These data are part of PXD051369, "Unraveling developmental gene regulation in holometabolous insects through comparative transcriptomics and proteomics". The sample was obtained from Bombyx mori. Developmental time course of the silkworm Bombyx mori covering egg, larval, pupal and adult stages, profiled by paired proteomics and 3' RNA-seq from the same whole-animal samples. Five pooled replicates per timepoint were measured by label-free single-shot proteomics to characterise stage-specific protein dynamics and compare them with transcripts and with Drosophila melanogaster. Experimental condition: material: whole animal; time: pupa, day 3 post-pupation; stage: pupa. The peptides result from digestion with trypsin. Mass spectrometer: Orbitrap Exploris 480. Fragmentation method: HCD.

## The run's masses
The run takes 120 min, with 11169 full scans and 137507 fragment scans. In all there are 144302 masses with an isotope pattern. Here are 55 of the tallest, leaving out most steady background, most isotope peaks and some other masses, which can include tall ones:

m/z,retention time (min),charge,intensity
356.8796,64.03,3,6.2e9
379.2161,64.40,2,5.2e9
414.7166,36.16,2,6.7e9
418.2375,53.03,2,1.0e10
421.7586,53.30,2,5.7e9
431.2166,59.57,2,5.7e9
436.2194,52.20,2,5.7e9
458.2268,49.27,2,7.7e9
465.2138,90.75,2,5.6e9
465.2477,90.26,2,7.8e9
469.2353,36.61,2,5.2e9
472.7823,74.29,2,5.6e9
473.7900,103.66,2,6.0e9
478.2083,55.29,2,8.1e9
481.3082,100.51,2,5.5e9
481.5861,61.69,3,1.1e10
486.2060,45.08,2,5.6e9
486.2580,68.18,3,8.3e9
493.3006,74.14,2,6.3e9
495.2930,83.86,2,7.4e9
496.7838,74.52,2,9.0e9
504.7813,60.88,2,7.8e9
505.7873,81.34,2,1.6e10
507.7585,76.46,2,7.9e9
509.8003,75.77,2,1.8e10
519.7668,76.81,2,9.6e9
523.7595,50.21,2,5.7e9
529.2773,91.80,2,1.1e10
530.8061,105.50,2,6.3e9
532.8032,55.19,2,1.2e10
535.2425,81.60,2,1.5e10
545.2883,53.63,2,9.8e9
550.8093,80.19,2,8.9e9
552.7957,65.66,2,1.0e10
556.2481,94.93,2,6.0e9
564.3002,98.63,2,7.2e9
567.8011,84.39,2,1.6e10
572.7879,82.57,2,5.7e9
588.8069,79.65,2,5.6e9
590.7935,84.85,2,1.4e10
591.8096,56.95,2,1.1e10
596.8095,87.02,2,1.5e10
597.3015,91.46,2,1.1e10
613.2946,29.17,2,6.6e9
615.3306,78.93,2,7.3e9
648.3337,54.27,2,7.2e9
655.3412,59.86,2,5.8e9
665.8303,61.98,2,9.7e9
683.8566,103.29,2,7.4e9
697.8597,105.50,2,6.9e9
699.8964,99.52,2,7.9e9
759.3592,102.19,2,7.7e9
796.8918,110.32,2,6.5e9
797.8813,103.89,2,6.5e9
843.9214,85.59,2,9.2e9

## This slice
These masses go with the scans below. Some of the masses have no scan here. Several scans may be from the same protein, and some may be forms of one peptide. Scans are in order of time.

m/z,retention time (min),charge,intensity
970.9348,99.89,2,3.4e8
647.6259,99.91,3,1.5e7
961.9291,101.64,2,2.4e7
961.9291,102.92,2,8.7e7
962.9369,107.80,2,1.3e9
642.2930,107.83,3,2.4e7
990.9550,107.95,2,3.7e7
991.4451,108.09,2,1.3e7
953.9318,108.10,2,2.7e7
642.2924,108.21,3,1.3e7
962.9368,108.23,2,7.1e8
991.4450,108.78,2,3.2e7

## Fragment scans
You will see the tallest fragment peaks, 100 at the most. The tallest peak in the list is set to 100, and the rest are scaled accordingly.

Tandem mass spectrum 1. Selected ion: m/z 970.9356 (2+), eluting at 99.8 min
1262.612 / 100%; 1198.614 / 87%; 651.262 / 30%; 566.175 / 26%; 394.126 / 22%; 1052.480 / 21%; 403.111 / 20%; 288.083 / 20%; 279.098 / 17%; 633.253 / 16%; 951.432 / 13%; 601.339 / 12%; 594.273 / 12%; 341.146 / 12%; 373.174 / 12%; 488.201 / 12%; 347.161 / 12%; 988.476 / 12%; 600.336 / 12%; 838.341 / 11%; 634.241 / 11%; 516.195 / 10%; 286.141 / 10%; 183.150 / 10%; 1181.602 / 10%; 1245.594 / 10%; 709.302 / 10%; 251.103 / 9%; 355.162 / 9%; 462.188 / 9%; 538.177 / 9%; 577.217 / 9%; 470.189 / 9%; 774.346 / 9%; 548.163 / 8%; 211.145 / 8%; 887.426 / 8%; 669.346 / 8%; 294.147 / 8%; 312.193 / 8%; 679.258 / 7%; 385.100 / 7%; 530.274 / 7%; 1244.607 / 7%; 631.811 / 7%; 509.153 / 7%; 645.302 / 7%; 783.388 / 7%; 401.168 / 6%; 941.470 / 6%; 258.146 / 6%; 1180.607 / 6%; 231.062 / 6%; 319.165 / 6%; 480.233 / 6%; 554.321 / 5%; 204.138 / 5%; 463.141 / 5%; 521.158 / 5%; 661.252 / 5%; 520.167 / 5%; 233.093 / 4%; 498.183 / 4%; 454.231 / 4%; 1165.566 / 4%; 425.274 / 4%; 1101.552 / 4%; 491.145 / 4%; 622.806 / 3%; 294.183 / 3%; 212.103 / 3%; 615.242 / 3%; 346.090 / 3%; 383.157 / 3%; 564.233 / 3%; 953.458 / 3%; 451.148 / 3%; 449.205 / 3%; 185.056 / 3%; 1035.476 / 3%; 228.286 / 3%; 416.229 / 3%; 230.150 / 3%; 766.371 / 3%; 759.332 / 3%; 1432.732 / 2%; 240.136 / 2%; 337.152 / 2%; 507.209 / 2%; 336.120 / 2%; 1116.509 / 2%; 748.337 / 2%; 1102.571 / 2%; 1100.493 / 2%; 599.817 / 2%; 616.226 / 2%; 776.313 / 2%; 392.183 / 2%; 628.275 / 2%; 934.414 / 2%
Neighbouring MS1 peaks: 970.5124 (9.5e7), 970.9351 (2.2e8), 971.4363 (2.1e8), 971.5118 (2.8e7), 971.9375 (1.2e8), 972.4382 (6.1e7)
Best candidate: YDDN(deam)GIPLTLEDNWM(ox)K (confident)
Protein: Sex-specific storage-protein 2 (SP2, P20613)
Peak assignments: {"y(2)-CH4SO": 230.150, "a(2)": 251.103, "b(2)": 279.098, "int N(deam)GI": 286.141, "int DN(deam)G": 288.083, "y(2)": 294.147, "int PLT-H2O": 294.183, "int PLT": 312.193, "int DDN(deam)": 346.090, "b(3)": 394.126, "int DN(deam)GI": 401.168, "int DDN(deam)G": 403.111, "y(3)-CH4SO": 416.229, "int IPLT": 425.274, "y(3)": 480.233, "b(4)-H2O": 491.145, "b(4)": 509.153, "y(4)-CH4SO": 530.274, "a(5)": 538.177, "b(5)-H2O": 548.163, "int PLTLE": 554.321, "b(5)": 566.175, "y(4)": 594.273, "y(10)-H2O^2": 622.806, "y(10)^2": 631.811, "y(5)-CH4SO": 645.302, "a(6)": 651.262, "b(6)-H2O": 661.252, "int PLTLED": 669.346, "b(6)": 679.258, "y(5)": 709.302, "y(6)-CH4SO": 774.346, "b(7)": 776.313, "y(6)": 838.341, "y(7)-CH4SO": 887.426, "y(7)": 951.432, "y(8)-CH4SO": 988.476, "y(8)": 1052.480, "y(9)": 1165.566, "y(10)-CH4SO": 1198.614, "y(10)-H2O": 1244.607, "y(10)-NH3": 1245.594, "y(10)": 1262.612, "y(12)": 1432.732}

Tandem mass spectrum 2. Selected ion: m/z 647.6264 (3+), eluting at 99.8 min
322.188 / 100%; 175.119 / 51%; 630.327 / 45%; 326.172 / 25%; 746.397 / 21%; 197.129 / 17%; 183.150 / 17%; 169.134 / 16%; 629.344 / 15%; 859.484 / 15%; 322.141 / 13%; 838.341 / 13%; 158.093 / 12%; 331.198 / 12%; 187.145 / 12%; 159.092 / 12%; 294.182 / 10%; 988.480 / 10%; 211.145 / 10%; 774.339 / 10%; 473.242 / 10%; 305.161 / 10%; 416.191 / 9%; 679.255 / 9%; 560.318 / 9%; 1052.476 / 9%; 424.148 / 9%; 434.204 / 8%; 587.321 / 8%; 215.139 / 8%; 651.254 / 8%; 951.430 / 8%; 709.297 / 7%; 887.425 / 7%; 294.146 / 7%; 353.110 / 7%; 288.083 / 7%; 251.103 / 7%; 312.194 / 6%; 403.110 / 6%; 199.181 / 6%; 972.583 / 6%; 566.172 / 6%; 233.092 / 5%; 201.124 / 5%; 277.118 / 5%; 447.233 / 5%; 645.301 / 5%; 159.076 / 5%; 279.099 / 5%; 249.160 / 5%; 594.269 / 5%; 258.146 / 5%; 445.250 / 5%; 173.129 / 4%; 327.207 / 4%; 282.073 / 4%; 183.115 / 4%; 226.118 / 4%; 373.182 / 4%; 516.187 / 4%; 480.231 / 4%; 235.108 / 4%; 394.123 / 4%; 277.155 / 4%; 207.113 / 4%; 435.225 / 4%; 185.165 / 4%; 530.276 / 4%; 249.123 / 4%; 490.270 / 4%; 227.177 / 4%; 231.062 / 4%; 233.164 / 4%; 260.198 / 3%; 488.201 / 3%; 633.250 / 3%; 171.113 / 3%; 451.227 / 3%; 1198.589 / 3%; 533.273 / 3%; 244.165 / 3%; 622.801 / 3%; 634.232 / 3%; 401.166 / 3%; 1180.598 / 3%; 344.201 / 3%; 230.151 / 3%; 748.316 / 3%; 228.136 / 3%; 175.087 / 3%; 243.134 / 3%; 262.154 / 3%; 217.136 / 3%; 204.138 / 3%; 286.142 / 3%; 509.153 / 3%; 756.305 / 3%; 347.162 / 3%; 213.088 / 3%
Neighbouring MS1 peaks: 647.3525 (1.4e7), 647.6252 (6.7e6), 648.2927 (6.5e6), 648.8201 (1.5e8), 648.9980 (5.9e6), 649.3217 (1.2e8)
Same neutral mass as scan 1, in a different charge state and at about the same time. Shared peaks include scan 1's b(6), y(2), y(3), y(4), y(5), y(6), y(7) and y(8).
Best candidate: YDDN(deam)GIPLTLEDNWM(ox)K (probable)
Protein: Sex-specific storage-protein 2 (SP2, P20613)
Peak assignments: {"Imm-W": 159.092, "y(2)-CH4SO": 230.151, "a(2)": 251.103, "y(2)-NH3": 277.118, "b(2)": 279.099, "y(2)": 294.146, "b(3)": 394.123, "y(3)": 480.231, "b(4)": 509.153, "y(4)-CH4SO": 530.276, "b(5)": 566.172, "y(4)": 594.269, "y(10)-H2O^2": 622.801, "y(5)-CH4SO": 645.301, "b(6)": 679.255, "y(5)": 709.297, "y(6)-CH4SO": 774.339, "y(6)": 838.341, "y(7)-CH4SO": 887.425, "y(7)": 951.430, "y(8)-CH4SO": 988.480, "y(8)": 1052.476}

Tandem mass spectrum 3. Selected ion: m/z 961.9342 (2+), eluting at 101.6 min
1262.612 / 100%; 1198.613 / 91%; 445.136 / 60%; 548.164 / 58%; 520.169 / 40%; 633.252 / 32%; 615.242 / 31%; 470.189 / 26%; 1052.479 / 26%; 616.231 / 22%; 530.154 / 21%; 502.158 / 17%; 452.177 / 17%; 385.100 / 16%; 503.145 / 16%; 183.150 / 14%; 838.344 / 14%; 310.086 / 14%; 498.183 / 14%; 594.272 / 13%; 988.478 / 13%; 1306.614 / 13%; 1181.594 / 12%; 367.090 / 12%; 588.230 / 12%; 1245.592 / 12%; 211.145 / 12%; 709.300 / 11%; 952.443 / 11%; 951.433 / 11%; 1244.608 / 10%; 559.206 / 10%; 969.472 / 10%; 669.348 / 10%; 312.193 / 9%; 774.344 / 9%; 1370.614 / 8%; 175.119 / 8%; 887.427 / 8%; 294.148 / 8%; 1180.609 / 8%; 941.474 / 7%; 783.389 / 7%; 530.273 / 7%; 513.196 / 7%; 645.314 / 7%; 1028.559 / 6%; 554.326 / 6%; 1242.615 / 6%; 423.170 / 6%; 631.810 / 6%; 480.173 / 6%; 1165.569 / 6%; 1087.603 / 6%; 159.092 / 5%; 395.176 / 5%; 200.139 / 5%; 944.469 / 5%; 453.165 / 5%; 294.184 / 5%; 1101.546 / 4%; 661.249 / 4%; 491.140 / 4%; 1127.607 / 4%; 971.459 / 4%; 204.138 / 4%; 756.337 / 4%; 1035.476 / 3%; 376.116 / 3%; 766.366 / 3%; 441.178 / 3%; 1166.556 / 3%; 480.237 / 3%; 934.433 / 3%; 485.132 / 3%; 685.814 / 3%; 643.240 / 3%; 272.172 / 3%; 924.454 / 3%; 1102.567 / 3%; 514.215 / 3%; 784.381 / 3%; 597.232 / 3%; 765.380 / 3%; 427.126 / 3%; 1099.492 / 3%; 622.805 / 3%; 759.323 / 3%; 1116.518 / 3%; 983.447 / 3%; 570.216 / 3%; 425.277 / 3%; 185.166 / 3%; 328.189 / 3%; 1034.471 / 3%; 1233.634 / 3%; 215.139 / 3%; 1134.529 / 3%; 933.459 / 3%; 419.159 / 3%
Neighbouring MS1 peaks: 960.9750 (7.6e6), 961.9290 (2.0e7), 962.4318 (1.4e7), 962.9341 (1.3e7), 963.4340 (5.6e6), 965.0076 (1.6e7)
Compared with scan 1, this peptide measures about 18.00 Da lighter. Recurring here: that scan's y(4), y(5), y(6), y(7), y(8), y(9), y(10) and y(10)^2. Moved by the same mass: that scan's b(4) to 491.140, b(5) to 548.164, b(6) to 661.249.
Best candidate: YDDN(-nh3)GIPLTLEDNWM(ox)K (likely)
Protein: Sex-specific storage-protein 2 (SP2, P20613), if the peptide is right
Peak assignments: {"Imm-W": 159.092, "y(2)": 294.148, "int PLT-H2O": 294.184, "int PLT": 312.193, "b(3)-H2O": 376.116, "int DDN(-nh3)G": 385.100, "int IPLT": 425.277, "y(3)": 480.237, "b(4)": 491.140, "a(5)": 520.169, "b(5)-H2O": 530.154, "y(4)-CH4SO": 530.273, "b(5)": 548.164, "y(4)": 594.272, "y(10)-H2O^2": 622.805, "y(10)^2": 631.810, "a(6)": 633.252, "b(6)-H2O": 643.240, "b(6)": 661.249, "int PLTLED": 669.348, "y(5)": 709.300, "y(13)^2": 765.380, "y(6)-CH4SO": 774.344, "y(6)": 838.344, "y(7)-CH4SO": 887.427, "y(7)": 951.433, "y(7) 13C": 952.443, "y(8)-CH4SO": 988.478, "y(8)-H2O": 1034.471, "y(8)-H2O 13C": 1035.476, "y(8)": 1052.479, "y(9)": 1165.569, "y(10)-CH4SO": 1198.613, "y(10)-H2O": 1244.608, "y(10)-NH3": 1245.592, "y(10)": 1262.612}

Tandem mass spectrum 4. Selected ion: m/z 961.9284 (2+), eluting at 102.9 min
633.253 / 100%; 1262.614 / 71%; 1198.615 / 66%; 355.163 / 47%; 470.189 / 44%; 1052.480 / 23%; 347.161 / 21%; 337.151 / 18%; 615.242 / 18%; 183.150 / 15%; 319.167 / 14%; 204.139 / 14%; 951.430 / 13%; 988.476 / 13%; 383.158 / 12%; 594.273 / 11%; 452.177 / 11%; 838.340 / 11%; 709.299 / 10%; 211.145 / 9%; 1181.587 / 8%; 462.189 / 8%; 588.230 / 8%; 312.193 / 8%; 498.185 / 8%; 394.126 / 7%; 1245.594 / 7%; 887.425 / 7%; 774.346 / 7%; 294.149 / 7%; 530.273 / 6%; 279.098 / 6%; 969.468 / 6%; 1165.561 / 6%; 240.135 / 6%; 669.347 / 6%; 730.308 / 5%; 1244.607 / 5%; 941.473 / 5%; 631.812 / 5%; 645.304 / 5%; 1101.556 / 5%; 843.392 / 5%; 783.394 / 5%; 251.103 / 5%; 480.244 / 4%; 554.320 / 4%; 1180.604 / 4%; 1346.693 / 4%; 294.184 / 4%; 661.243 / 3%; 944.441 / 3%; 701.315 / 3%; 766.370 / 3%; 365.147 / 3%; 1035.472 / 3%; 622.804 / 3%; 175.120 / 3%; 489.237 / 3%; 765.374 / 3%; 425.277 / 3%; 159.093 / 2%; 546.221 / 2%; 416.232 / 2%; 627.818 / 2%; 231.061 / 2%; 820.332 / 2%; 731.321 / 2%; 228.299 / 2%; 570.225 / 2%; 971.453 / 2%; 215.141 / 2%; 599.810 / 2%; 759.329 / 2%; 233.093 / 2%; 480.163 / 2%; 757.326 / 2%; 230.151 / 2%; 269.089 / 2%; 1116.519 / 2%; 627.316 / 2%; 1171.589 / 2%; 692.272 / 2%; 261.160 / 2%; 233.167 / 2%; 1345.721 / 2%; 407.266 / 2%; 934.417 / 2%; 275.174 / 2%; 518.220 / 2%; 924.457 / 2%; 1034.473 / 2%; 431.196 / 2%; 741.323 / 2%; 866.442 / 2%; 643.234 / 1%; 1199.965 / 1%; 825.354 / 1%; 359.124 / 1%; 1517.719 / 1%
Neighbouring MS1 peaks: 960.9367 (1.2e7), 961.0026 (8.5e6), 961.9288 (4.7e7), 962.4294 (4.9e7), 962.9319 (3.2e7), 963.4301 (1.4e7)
Compared with scan 1, the neutral mass is about 18.01 Da lighter. The peaks in common include that scan's y(4), y(5), y(6), y(7), y(8), y(9), y(10) and y(10)^2. Shifted by that mass: scan 1's b(6) to 661.243.
Best candidate: YDDN(-nh3)GIPLTLEDNWM(ox)K (likely)
Protein: Sex-specific storage-protein 2 (SP2, P20613), if the peptide is right
Peak assignments: {"Imm-W": 159.093, "y(2)-CH4SO": 230.151, "a(2)": 251.103, "b(2)": 279.098, "y(2)": 294.149, "int PLT-H2O": 294.184, "int PLT": 312.193, "int EDN": 359.124, "int DN(-nh3)GI": 383.158, "b(3)": 394.126, "y(3)-CH4SO": 416.232, "int IPLT": 425.277, "y(4)-CH4SO": 530.273, "int PLTLE": 554.320, "y(4)": 594.273, "y(10)-CH4SO^2": 599.810, "y(10)-H2O^2": 622.804, "y(10)^2": 631.812, "a(6)": 633.253, "b(6)-H2O": 643.234, "y(5)-CH4SO": 645.304, "b(6)": 661.243, "int PLTLED": 669.347, "y(5)-NH3": 692.272, "y(5)": 709.299, "y(13)^2": 765.374, "y(6)-CH4SO": 774.346, "y(6)-H2O": 820.332, "y(6)": 838.340, "y(7)-CH4SO": 887.425, "y(7)": 951.430, "y(8)-CH4SO": 988.476, "y(8)-H2O": 1034.473, "y(8)": 1052.480, "y(9)-CH4SO": 1101.556, "y(9)": 1165.561, "y(10)-CH4SO": 1198.615, "y(10)-H2O": 1244.607, "y(10)-NH3": 1245.594, "y(10)": 1262.614}

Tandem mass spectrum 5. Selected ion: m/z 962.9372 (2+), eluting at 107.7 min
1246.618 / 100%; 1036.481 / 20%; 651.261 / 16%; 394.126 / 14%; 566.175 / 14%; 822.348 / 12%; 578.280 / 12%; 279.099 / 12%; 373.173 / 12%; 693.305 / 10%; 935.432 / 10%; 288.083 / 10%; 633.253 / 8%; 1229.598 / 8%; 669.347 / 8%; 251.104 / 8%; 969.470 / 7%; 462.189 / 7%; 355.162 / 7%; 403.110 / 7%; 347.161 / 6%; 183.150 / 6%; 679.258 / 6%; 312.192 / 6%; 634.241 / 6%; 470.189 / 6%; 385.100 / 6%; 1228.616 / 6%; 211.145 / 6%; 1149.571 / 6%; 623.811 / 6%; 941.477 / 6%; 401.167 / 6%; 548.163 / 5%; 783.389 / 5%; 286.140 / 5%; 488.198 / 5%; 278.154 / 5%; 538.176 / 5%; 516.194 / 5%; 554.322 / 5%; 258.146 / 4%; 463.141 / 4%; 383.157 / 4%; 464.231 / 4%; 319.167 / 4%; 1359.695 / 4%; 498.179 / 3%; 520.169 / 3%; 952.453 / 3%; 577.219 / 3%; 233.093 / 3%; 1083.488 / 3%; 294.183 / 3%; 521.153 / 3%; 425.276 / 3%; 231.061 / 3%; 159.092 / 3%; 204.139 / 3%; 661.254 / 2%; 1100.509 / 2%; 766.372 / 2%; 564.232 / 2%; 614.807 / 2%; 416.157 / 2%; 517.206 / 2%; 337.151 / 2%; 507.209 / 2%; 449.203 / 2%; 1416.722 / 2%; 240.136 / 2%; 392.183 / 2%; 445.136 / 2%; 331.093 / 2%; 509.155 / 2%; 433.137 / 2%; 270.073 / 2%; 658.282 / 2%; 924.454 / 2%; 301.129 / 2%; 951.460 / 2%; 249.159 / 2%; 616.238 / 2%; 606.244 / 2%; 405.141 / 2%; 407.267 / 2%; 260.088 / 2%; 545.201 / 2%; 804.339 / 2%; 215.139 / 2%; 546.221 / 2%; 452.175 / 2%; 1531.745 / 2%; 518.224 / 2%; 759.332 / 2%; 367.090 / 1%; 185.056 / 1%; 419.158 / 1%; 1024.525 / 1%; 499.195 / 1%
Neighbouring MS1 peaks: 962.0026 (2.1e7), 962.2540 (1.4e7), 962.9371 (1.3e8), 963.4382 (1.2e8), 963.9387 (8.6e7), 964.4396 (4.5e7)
Compared with scan 1, the neutral mass is about 16.00 Da lighter. Recurring here: scan 1's b(2), b(3), b(4), b(5) and b(6). Shifted by that mass: that scan's y(2) to 278.154, y(3) to 464.231, y(4) to 578.280, y(5) to 693.305, y(6) to 822.348.
Best candidate: YDDN(deam)GIPLTLEDNWMK (confident)
Protein: Sex-specific storage-protein 2 (SP2, P20613)
Peak assignments: {"Imm-W": 159.092, "int IP-CO": 183.150, "int IP": 211.145, "int LT": 215.139, "int DD": 231.061, "a(2)": 251.104, "y(2)": 278.154, "b(2)": 279.099, "int N(deam)GI": 286.140, "int DN(deam)G": 288.083, "int PLT-H2O": 294.183, "int NW": 301.129, "int PLT": 312.192, "b(3)": 394.126, "int DN(deam)GI": 401.167, "int DDN(deam)G": 403.110, "int DNW": 416.157, "int IPLT": 425.276, "y(3)": 464.231, "b(4)": 509.155, "a(5)": 538.176, "int EDNW": 545.201, "b(5)-H2O": 548.163, "int PLTLE": 554.322, "b(5)": 566.175, "y(4)": 578.280, "y(10)-H2O^2": 614.807, "y(10)^2": 623.811, "a(6)": 651.261, "b(6)-H2O": 661.254, "int PLTLED": 669.347, "b(6)": 679.258, "y(5)": 693.305, "y(13)^2": 766.372, "y(6)-H2O": 804.339, "y(6)": 822.348, "y(7)": 935.432, "y(8)": 1036.481, "y(9)": 1149.571, "y(10)-H2O": 1228.616, "y(10)-NH3": 1229.598, "y(10)": 1246.618, "y(11)": 1359.695, "y(12)": 1416.722, "y(13)": 1531.745}

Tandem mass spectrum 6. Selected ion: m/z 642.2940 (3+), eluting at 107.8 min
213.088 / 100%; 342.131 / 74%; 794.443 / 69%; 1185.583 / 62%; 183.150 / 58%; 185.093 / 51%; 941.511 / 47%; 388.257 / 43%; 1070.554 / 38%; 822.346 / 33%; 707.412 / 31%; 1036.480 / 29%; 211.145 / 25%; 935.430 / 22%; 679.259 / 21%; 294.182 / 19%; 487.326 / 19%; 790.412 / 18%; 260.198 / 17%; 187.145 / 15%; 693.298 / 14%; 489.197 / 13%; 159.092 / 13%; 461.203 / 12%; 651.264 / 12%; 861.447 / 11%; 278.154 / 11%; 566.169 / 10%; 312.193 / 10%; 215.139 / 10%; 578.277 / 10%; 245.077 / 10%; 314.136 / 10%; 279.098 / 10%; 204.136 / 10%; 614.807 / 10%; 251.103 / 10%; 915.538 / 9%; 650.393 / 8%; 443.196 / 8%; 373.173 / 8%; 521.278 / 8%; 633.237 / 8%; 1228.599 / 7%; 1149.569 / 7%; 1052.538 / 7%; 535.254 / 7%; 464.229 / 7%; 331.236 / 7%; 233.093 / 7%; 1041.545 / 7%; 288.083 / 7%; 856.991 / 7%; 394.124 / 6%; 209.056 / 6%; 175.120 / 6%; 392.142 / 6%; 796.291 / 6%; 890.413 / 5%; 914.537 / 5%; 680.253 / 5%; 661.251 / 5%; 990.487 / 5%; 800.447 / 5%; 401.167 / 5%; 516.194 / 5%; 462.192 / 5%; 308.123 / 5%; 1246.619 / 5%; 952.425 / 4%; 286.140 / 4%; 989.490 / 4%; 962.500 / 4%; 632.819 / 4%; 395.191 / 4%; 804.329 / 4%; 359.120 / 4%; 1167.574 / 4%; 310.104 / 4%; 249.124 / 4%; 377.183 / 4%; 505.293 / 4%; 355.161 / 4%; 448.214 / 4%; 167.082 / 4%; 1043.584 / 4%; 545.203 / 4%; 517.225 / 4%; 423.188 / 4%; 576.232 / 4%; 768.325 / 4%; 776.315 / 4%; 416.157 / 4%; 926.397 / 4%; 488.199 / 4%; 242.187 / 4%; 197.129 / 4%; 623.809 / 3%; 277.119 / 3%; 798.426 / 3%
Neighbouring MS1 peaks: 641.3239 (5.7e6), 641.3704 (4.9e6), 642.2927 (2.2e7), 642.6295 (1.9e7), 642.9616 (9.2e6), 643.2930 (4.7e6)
The same neutral mass as scan 5, at another charge and at about the same time. Shared peaks include that scan's y(4), y(5), y(6), y(7), y(8), y(9), y(10) and y(10)^2.
Best candidate: YDDN(deam)GIPLTLEDNWMK (probable)
Protein: Sex-specific storage-protein 2 (SP2, P20613)
Peak assignments: {"Imm-W": 159.092, "a(2)": 251.103, "y(2)": 278.154, "b(2)": 279.098, "b(3)": 394.124, "y(3)": 464.229, "b(5)": 566.169, "y(4)": 578.277, "y(10)-H2O^2": 614.807, "y(10)^2": 623.809, "a(6)": 651.264, "b(6)-H2O": 661.251, "b(6)": 679.259, "y(5)": 693.298, "b(7)": 776.315, "y(6)-H2O": 804.329, "y(6)": 822.346, "y(7)": 935.430, "y(8)": 1036.480, "y(9)": 1149.569, "y(10)-H2O": 1228.599, "y(10)": 1246.619}

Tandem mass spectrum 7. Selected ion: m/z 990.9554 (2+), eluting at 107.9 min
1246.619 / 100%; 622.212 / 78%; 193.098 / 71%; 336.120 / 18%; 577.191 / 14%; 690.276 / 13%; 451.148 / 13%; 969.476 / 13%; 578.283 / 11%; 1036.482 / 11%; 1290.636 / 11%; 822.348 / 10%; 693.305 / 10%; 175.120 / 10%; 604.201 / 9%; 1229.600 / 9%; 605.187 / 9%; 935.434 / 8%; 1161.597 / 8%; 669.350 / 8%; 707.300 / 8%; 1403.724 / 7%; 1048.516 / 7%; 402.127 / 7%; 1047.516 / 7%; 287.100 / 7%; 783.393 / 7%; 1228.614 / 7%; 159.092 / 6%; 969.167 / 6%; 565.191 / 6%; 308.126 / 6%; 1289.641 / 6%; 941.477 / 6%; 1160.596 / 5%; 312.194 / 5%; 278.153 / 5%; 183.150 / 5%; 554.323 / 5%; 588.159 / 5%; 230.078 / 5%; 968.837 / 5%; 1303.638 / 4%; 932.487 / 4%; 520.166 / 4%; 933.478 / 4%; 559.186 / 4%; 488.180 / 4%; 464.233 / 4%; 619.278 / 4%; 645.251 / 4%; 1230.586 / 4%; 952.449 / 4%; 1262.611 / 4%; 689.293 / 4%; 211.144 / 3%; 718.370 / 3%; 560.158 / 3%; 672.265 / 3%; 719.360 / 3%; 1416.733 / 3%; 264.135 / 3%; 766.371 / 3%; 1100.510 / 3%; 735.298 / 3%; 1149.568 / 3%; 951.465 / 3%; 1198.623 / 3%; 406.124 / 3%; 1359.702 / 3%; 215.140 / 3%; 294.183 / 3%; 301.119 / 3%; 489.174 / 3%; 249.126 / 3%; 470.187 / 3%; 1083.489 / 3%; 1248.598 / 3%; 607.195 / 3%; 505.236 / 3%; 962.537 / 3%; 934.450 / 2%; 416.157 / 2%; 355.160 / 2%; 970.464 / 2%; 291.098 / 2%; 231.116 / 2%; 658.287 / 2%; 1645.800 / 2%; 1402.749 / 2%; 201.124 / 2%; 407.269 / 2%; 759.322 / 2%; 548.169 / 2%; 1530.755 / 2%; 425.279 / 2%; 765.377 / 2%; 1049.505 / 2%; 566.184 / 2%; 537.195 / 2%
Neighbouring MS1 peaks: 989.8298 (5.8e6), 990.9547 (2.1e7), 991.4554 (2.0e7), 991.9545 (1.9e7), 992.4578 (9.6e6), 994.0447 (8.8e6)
Compared with scan 6, the neutral mass is about 56.04 Da heavier. Recurring here: scan 6's y(3), y(4), y(5), y(6), y(7), y(8), y(9) and y(10). Moved by the same mass: scan 6's b(5) to 622.212, b(6) to 735.298.
Best candidate: (cam)-YDDNGIPLTLEDNWMK (likely); YD(cam)DNGIPLTLEDNWMK (unlikely)
The doubt is over which residue is modified.
Protein: Sex-specific storage-protein 2 (SP2, P20613), if the peptide is right
Peak assignments, assuming the first: {"Imm-W": 159.092, "int IP-CO": 183.150, "a(1)": 193.098, "int IP": 211.144, "int LT": 215.140, "int DN": 230.078, "y(2)": 278.153, "int DNG": 287.100, "int PLT-H2O": 294.183, "a(2)": 308.126, "int PLT": 312.194, "b(2)": 336.120, "int DDNG": 402.127, "int DNW": 416.157, "int IPLT": 425.279, "b(3)": 451.148, "y(3)": 464.233, "a(4)": 537.195, "b(4)-NH3": 548.169, "int PLTLE": 554.323, "b(4)": 565.191, "y(4)": 578.283, "b(5)-H2O": 604.201, "b(5)-NH3": 605.187, "b(5)": 622.212, "int PLTLED": 669.350, "y(5)": 693.305, "a(6)": 707.300, "b(6)": 735.298, "y(6)": 822.348, "y(7)": 935.434, "y(8)": 1036.482, "y(9)": 1149.568, "y(10)-H2O": 1228.614, "y(10)-NH3": 1229.600, "y(10)": 1246.619, "y(11)": 1359.702, "y(12)": 1416.733, "y(13)": 1530.755, "y(14)": 1645.800}

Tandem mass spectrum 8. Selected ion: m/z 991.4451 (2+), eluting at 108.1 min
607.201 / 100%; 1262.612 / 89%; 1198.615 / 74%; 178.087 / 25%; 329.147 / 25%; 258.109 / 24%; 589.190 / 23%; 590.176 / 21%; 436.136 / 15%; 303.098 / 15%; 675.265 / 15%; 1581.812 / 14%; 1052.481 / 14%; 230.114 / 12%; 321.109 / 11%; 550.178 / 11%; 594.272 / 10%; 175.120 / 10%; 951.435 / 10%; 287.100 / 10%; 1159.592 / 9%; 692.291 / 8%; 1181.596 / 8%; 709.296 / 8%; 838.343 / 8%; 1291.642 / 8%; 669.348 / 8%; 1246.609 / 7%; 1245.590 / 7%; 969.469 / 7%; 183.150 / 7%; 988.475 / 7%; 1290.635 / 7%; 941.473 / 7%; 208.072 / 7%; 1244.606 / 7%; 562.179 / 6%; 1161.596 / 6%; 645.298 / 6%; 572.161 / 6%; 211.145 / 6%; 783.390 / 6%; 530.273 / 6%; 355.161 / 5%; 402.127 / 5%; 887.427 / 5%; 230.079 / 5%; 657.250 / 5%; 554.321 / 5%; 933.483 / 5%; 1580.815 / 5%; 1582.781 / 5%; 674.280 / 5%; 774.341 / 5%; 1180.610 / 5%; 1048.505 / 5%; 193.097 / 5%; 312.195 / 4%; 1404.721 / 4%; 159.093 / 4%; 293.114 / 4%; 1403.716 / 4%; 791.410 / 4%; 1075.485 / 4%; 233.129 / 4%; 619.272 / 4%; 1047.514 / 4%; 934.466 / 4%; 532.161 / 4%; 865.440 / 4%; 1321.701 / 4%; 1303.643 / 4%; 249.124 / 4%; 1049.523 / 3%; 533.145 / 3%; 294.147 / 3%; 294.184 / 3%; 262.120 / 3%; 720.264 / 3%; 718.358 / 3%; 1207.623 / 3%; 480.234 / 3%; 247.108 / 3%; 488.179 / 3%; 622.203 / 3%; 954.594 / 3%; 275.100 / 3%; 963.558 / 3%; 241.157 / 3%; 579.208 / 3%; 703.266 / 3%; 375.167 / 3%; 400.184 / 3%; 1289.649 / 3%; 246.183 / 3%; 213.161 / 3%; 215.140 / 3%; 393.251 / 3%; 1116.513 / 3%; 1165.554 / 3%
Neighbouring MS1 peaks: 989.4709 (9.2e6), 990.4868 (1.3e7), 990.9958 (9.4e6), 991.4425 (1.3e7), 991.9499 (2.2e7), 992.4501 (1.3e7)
Relative to scan 2, the neutral mass is about 41.02 Da heavier. The peaks in common include that scan's y(2), y(3), y(4), y(5), y(6), y(7) and y(8). Moved by the same mass: scan 2's b(4) to 550.178, b(5) to 607.201.
Best candidate: (ac)-YDDNGIPLTLEDNWM(ox)K (probable)
Protein: Sex-specific storage-protein 2 (SP2, P20613)
Peak assignments: {"Imm-W": 159.093, "a(1)": 178.087, "int IP-CO": 183.150, "int IP": 211.145, "int LT": 215.140, "int DN": 230.079, "int DNG": 287.100, "a(2)": 293.114, "y(2)": 294.147, "int PLT-H2O": 294.184, "b(2)-H2O": 303.098, "int PLT": 312.195, "b(2)": 321.109, "int DNGI": 400.184, "int DDNG": 402.127, "b(3)": 436.136, "y(3)": 480.234, "y(4)-CH4SO": 530.273, "b(4)-H2O": 532.161, "b(4)-NH3": 533.145, "b(4)": 550.178, "int PLTLE": 554.321, "a(5)": 579.208, "b(5)-H2O": 589.190, "b(5)-NH3": 590.176, "y(4)": 594.272, "b(5)": 607.201, "y(5)-CH4SO": 645.298, "int PLTLED": 669.348, "b(6)-NH3": 703.266, "y(5)": 709.296, "y(6)-CH4SO": 774.341, "y(6)": 838.343, "y(7)-CH4SO": 887.427, "y(7)": 951.435, "y(8)-CH4SO": 988.475, "y(8)": 1052.481, "y(9)": 1165.554, "y(10)-CH4SO": 1198.615, "y(10)-H2O": 1244.606, "y(10)-NH3": 1245.590, "y(10)": 1262.612}

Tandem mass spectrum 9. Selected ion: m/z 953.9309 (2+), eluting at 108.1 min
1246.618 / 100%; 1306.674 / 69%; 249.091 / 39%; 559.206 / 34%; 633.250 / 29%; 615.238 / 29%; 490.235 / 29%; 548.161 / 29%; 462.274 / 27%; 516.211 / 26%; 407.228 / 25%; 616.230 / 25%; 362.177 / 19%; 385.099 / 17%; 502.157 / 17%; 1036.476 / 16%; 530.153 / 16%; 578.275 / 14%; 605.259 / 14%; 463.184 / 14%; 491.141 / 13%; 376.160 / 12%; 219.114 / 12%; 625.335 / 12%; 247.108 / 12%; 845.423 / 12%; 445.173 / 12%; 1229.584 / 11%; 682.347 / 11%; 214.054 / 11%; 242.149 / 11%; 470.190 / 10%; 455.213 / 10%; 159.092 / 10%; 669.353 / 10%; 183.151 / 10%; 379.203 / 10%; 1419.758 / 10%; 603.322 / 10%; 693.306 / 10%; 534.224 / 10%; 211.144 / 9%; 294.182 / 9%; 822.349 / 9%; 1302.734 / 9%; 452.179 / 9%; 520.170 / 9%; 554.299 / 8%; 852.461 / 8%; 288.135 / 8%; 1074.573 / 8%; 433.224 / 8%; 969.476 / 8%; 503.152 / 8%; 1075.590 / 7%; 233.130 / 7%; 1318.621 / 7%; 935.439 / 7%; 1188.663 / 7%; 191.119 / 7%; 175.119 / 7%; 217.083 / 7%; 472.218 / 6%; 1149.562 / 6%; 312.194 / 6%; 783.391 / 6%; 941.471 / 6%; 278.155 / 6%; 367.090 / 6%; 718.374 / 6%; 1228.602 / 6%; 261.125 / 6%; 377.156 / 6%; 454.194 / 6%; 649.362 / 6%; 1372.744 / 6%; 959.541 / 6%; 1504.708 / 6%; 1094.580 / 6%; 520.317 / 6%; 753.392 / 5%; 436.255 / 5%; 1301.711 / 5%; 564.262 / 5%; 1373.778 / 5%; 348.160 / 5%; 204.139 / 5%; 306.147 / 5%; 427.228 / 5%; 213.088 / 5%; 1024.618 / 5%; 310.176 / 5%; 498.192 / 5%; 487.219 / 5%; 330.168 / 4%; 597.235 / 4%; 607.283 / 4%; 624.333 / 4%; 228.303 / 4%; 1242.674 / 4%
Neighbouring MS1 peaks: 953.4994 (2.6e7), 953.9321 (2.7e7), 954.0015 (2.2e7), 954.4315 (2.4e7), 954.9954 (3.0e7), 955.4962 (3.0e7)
Compared with scan 5, this peptide measures about 18.01 Da lighter. Recurring here: scan 5's y(2), y(4), y(5), y(6), y(7), y(8), y(9) and y(10). Moved by the same mass: scan 5's b(4) to 491.141, b(5) to 548.161.
Best candidate: YDDN(-nh3)GIPLTLEDNWMK (likely)
Protein: Sex-specific storage-protein 2 (SP2, P20613), if the peptide is right
Peak assignments: {"Imm-W": 159.092, "y(2)-NH3": 261.125, "y(2)": 278.155, "int PLT-H2O": 294.182, "int PLT": 312.194, "int DDN(-nh3)G": 385.099, "b(4)": 491.141, "a(5)": 520.170, "b(5)-H2O": 530.153, "b(5)": 548.161, "y(4)": 578.275, "y(5)": 693.306, "y(6)": 822.349, "y(7)": 935.439, "y(8)": 1036.476, "y(9)": 1149.562, "y(10)-H2O": 1228.602, "y(10)-NH3": 1229.584, "y(10)": 1246.618}

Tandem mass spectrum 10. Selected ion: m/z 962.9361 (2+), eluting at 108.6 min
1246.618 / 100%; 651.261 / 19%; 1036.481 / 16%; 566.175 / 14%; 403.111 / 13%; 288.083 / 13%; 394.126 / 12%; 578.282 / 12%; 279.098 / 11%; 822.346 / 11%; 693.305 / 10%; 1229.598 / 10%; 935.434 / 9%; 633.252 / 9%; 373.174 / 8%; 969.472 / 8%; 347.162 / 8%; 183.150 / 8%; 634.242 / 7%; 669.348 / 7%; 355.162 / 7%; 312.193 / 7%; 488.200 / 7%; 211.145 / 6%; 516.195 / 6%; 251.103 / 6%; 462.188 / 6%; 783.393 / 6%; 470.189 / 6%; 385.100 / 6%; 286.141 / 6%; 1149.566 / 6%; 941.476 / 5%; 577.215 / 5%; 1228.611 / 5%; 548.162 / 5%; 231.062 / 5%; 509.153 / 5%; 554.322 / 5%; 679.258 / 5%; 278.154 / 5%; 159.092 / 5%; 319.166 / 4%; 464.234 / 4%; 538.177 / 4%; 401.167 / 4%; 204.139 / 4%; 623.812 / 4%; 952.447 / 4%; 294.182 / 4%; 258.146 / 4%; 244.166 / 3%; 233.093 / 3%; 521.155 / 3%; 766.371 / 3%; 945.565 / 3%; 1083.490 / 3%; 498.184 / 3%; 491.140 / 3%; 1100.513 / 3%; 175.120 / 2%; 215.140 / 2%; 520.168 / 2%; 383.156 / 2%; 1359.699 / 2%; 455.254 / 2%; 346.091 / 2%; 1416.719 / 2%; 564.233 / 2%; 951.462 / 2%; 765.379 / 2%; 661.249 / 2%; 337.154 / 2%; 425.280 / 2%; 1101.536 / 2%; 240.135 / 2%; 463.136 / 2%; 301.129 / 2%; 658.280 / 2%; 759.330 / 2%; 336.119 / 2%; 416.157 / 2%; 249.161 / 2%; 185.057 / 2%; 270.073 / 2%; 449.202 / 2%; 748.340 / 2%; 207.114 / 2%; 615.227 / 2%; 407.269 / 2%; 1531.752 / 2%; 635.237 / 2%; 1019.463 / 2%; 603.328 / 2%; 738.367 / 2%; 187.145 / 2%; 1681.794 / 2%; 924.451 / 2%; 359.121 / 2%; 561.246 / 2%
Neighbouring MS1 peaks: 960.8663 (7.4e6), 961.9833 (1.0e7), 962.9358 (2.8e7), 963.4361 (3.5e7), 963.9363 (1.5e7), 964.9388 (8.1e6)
Same precursor as scan 5. Shared peaks include that scan's y(8), y(9), y(10), y(10)^2, y(11), y(12), y(13) and y(13)^2.
Best candidate: YDDN(deam)GIPLTLEDNWMK (confident)
Protein: Sex-specific storage-protein 2 (SP2, P20613)
Peak assignments: {"Imm-W": 159.092, "int IP-CO": 183.150, "int LT-CO": 187.145, "int IP": 211.145, "int LT": 215.140, "int DD": 231.062, "a(2)": 251.103, "y(2)": 278.154, "b(2)": 279.098, "int N(deam)GI": 286.141, "int DN(deam)G": 288.083, "int PLT-H2O": 294.182, "int NW": 301.129, "int PLT": 312.193, "int DDN(deam)": 346.091, "int EDN": 359.121, "b(3)": 394.126, "int DN(deam)GI": 401.167, "int DDN(deam)G": 403.111, "int DNW": 416.157, "int IPLT": 425.280, "y(3)": 464.234, "b(4)-H2O": 491.140, "b(4)": 509.153, "a(5)": 538.177, "b(5)-H2O": 548.162, "int PLTLE": 554.322, "y(4)-NH3": 561.246, "b(5)": 566.175, "y(4)": 578.282, "y(10)^2": 623.812, "a(6)": 651.261, "b(6)-H2O": 661.249, "int PLTLED": 669.348, "b(6)": 679.258, "y(5)": 693.305, "y(13)^2": 766.371, "y(6)": 822.346, "y(7)": 935.434, "y(8)": 1036.481, "y(9)": 1149.566, "y(10)-H2O": 1228.611, "y(10)-NH3": 1229.598, "y(10)": 1246.618, "y(11)": 1359.699, "y(12)": 1416.719, "y(13)": 1531.752}

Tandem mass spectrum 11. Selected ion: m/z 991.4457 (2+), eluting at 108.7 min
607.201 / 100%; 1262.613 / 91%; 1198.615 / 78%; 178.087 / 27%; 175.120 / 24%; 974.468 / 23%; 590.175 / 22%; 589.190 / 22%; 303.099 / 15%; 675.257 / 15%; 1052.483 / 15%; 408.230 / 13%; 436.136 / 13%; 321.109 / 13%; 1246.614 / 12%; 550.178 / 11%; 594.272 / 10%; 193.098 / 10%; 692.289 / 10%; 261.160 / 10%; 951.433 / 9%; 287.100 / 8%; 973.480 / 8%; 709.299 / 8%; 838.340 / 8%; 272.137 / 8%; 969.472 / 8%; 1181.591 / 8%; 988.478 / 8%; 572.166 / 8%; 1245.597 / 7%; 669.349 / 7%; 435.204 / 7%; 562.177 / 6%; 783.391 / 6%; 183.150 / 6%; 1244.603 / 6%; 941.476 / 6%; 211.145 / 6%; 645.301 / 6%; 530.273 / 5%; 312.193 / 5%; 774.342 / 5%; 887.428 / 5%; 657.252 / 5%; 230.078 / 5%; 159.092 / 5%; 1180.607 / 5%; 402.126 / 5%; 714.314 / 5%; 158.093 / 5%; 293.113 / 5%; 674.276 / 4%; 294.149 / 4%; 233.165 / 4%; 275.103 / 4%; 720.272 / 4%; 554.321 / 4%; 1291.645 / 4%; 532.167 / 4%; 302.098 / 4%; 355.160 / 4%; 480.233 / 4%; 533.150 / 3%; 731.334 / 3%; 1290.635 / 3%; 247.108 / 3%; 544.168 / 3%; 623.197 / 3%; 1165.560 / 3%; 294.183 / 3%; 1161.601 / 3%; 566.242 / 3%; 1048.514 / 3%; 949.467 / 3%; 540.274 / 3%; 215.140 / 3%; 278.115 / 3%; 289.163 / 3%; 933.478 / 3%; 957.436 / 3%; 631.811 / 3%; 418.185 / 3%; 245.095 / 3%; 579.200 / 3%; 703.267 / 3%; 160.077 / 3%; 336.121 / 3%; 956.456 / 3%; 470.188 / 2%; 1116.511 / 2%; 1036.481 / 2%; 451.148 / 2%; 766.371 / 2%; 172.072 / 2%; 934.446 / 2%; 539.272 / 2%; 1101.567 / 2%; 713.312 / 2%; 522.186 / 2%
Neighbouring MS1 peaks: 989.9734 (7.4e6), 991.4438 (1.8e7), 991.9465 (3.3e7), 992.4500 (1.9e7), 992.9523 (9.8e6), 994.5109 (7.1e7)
Same precursor as scan 8. The peaks in common include that scan's y(3), y(4), y(5), y(6), y(7), y(8), y(9) and y(10).
Best candidate: (ac)-YDDNGIPLTLEDNWM(ox)K (likely)
Protein: Sex-specific storage-protein 2 (SP2, P20613), if the peptide is right
Peak assignments: {"Imm-W": 159.092, "int NG": 172.072, "a(1)": 178.087, "int IP-CO": 183.150, "int IP": 211.145, "int LT": 215.140, "int DN": 230.078, "int DNG": 287.100, "a(2)": 293.113, "y(2)": 294.149, "int PLT-H2O": 294.183, "b(2)-H2O": 303.099, "int PLT": 312.193, "b(2)": 321.109, "int DDNG": 402.126, "b(3)": 436.136, "y(3)": 480.233, "a(4)": 522.186, "y(4)-CH4SO": 530.273, "b(4)-H2O": 532.167, "b(4)-NH3": 533.150, "b(4)": 550.178, "int PLTLE": 554.321, "b(5)-H2O": 589.190, "b(5)-NH3": 590.175, "y(4)": 594.272, "b(5)": 607.201, "y(10)^2": 631.811, "y(5)-CH4SO": 645.301, "int PLTLED": 669.349, "y(5)": 709.299, "y(6)-CH4SO": 774.342, "y(6)": 838.340, "y(7)-CH4SO": 887.428, "y(7)": 951.433, "y(8)-CH4SO": 988.478, "y(8)": 1052.483, "y(9)-CH4SO": 1101.567, "y(9)": 1165.560, "y(10)-CH4SO": 1198.615, "y(10)-H2O": 1244.603, "y(10)-NH3": 1245.597, "y(10)": 1262.613}

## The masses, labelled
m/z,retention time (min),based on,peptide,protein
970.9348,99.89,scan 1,YDDN(deam)GIPLTLEDNWM(ox)K,SP2
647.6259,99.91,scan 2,YDDN(deam)GIPLTLEDNWM(ox)K,SP2
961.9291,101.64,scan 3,YDDN(-nh3)GIPLTLEDNWM(ox)K (uncertain),"SP2, if the peptide is right"
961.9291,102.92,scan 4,YDDN(-nh3)GIPLTLEDNWM(ox)K (uncertain),"SP2, if the peptide is right"
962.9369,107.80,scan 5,YDDN(deam)GIPLTLEDNWMK,SP2
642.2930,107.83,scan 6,YDDN(deam)GIPLTLEDNWMK,SP2
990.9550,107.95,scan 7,(cam)-YDDNGIPLTLEDNWMK (uncertain),"SP2, if the peptide is right"
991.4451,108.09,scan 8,(ac)-YDDNGIPLTLEDNWM(ox)K,SP2
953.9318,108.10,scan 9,YDDN(-nh3)GIPLTLEDNWMK (uncertain),"SP2, if the peptide is right"
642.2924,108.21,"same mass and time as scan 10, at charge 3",YDDN(deam)GIPLTLEDNWMK,SP2
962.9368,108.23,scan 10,YDDN(deam)GIPLTLEDNWMK,SP2
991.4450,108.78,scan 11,(ac)-YDDNGIPLTLEDNWM(ox)K (uncertain),"SP2, if the peptide is right"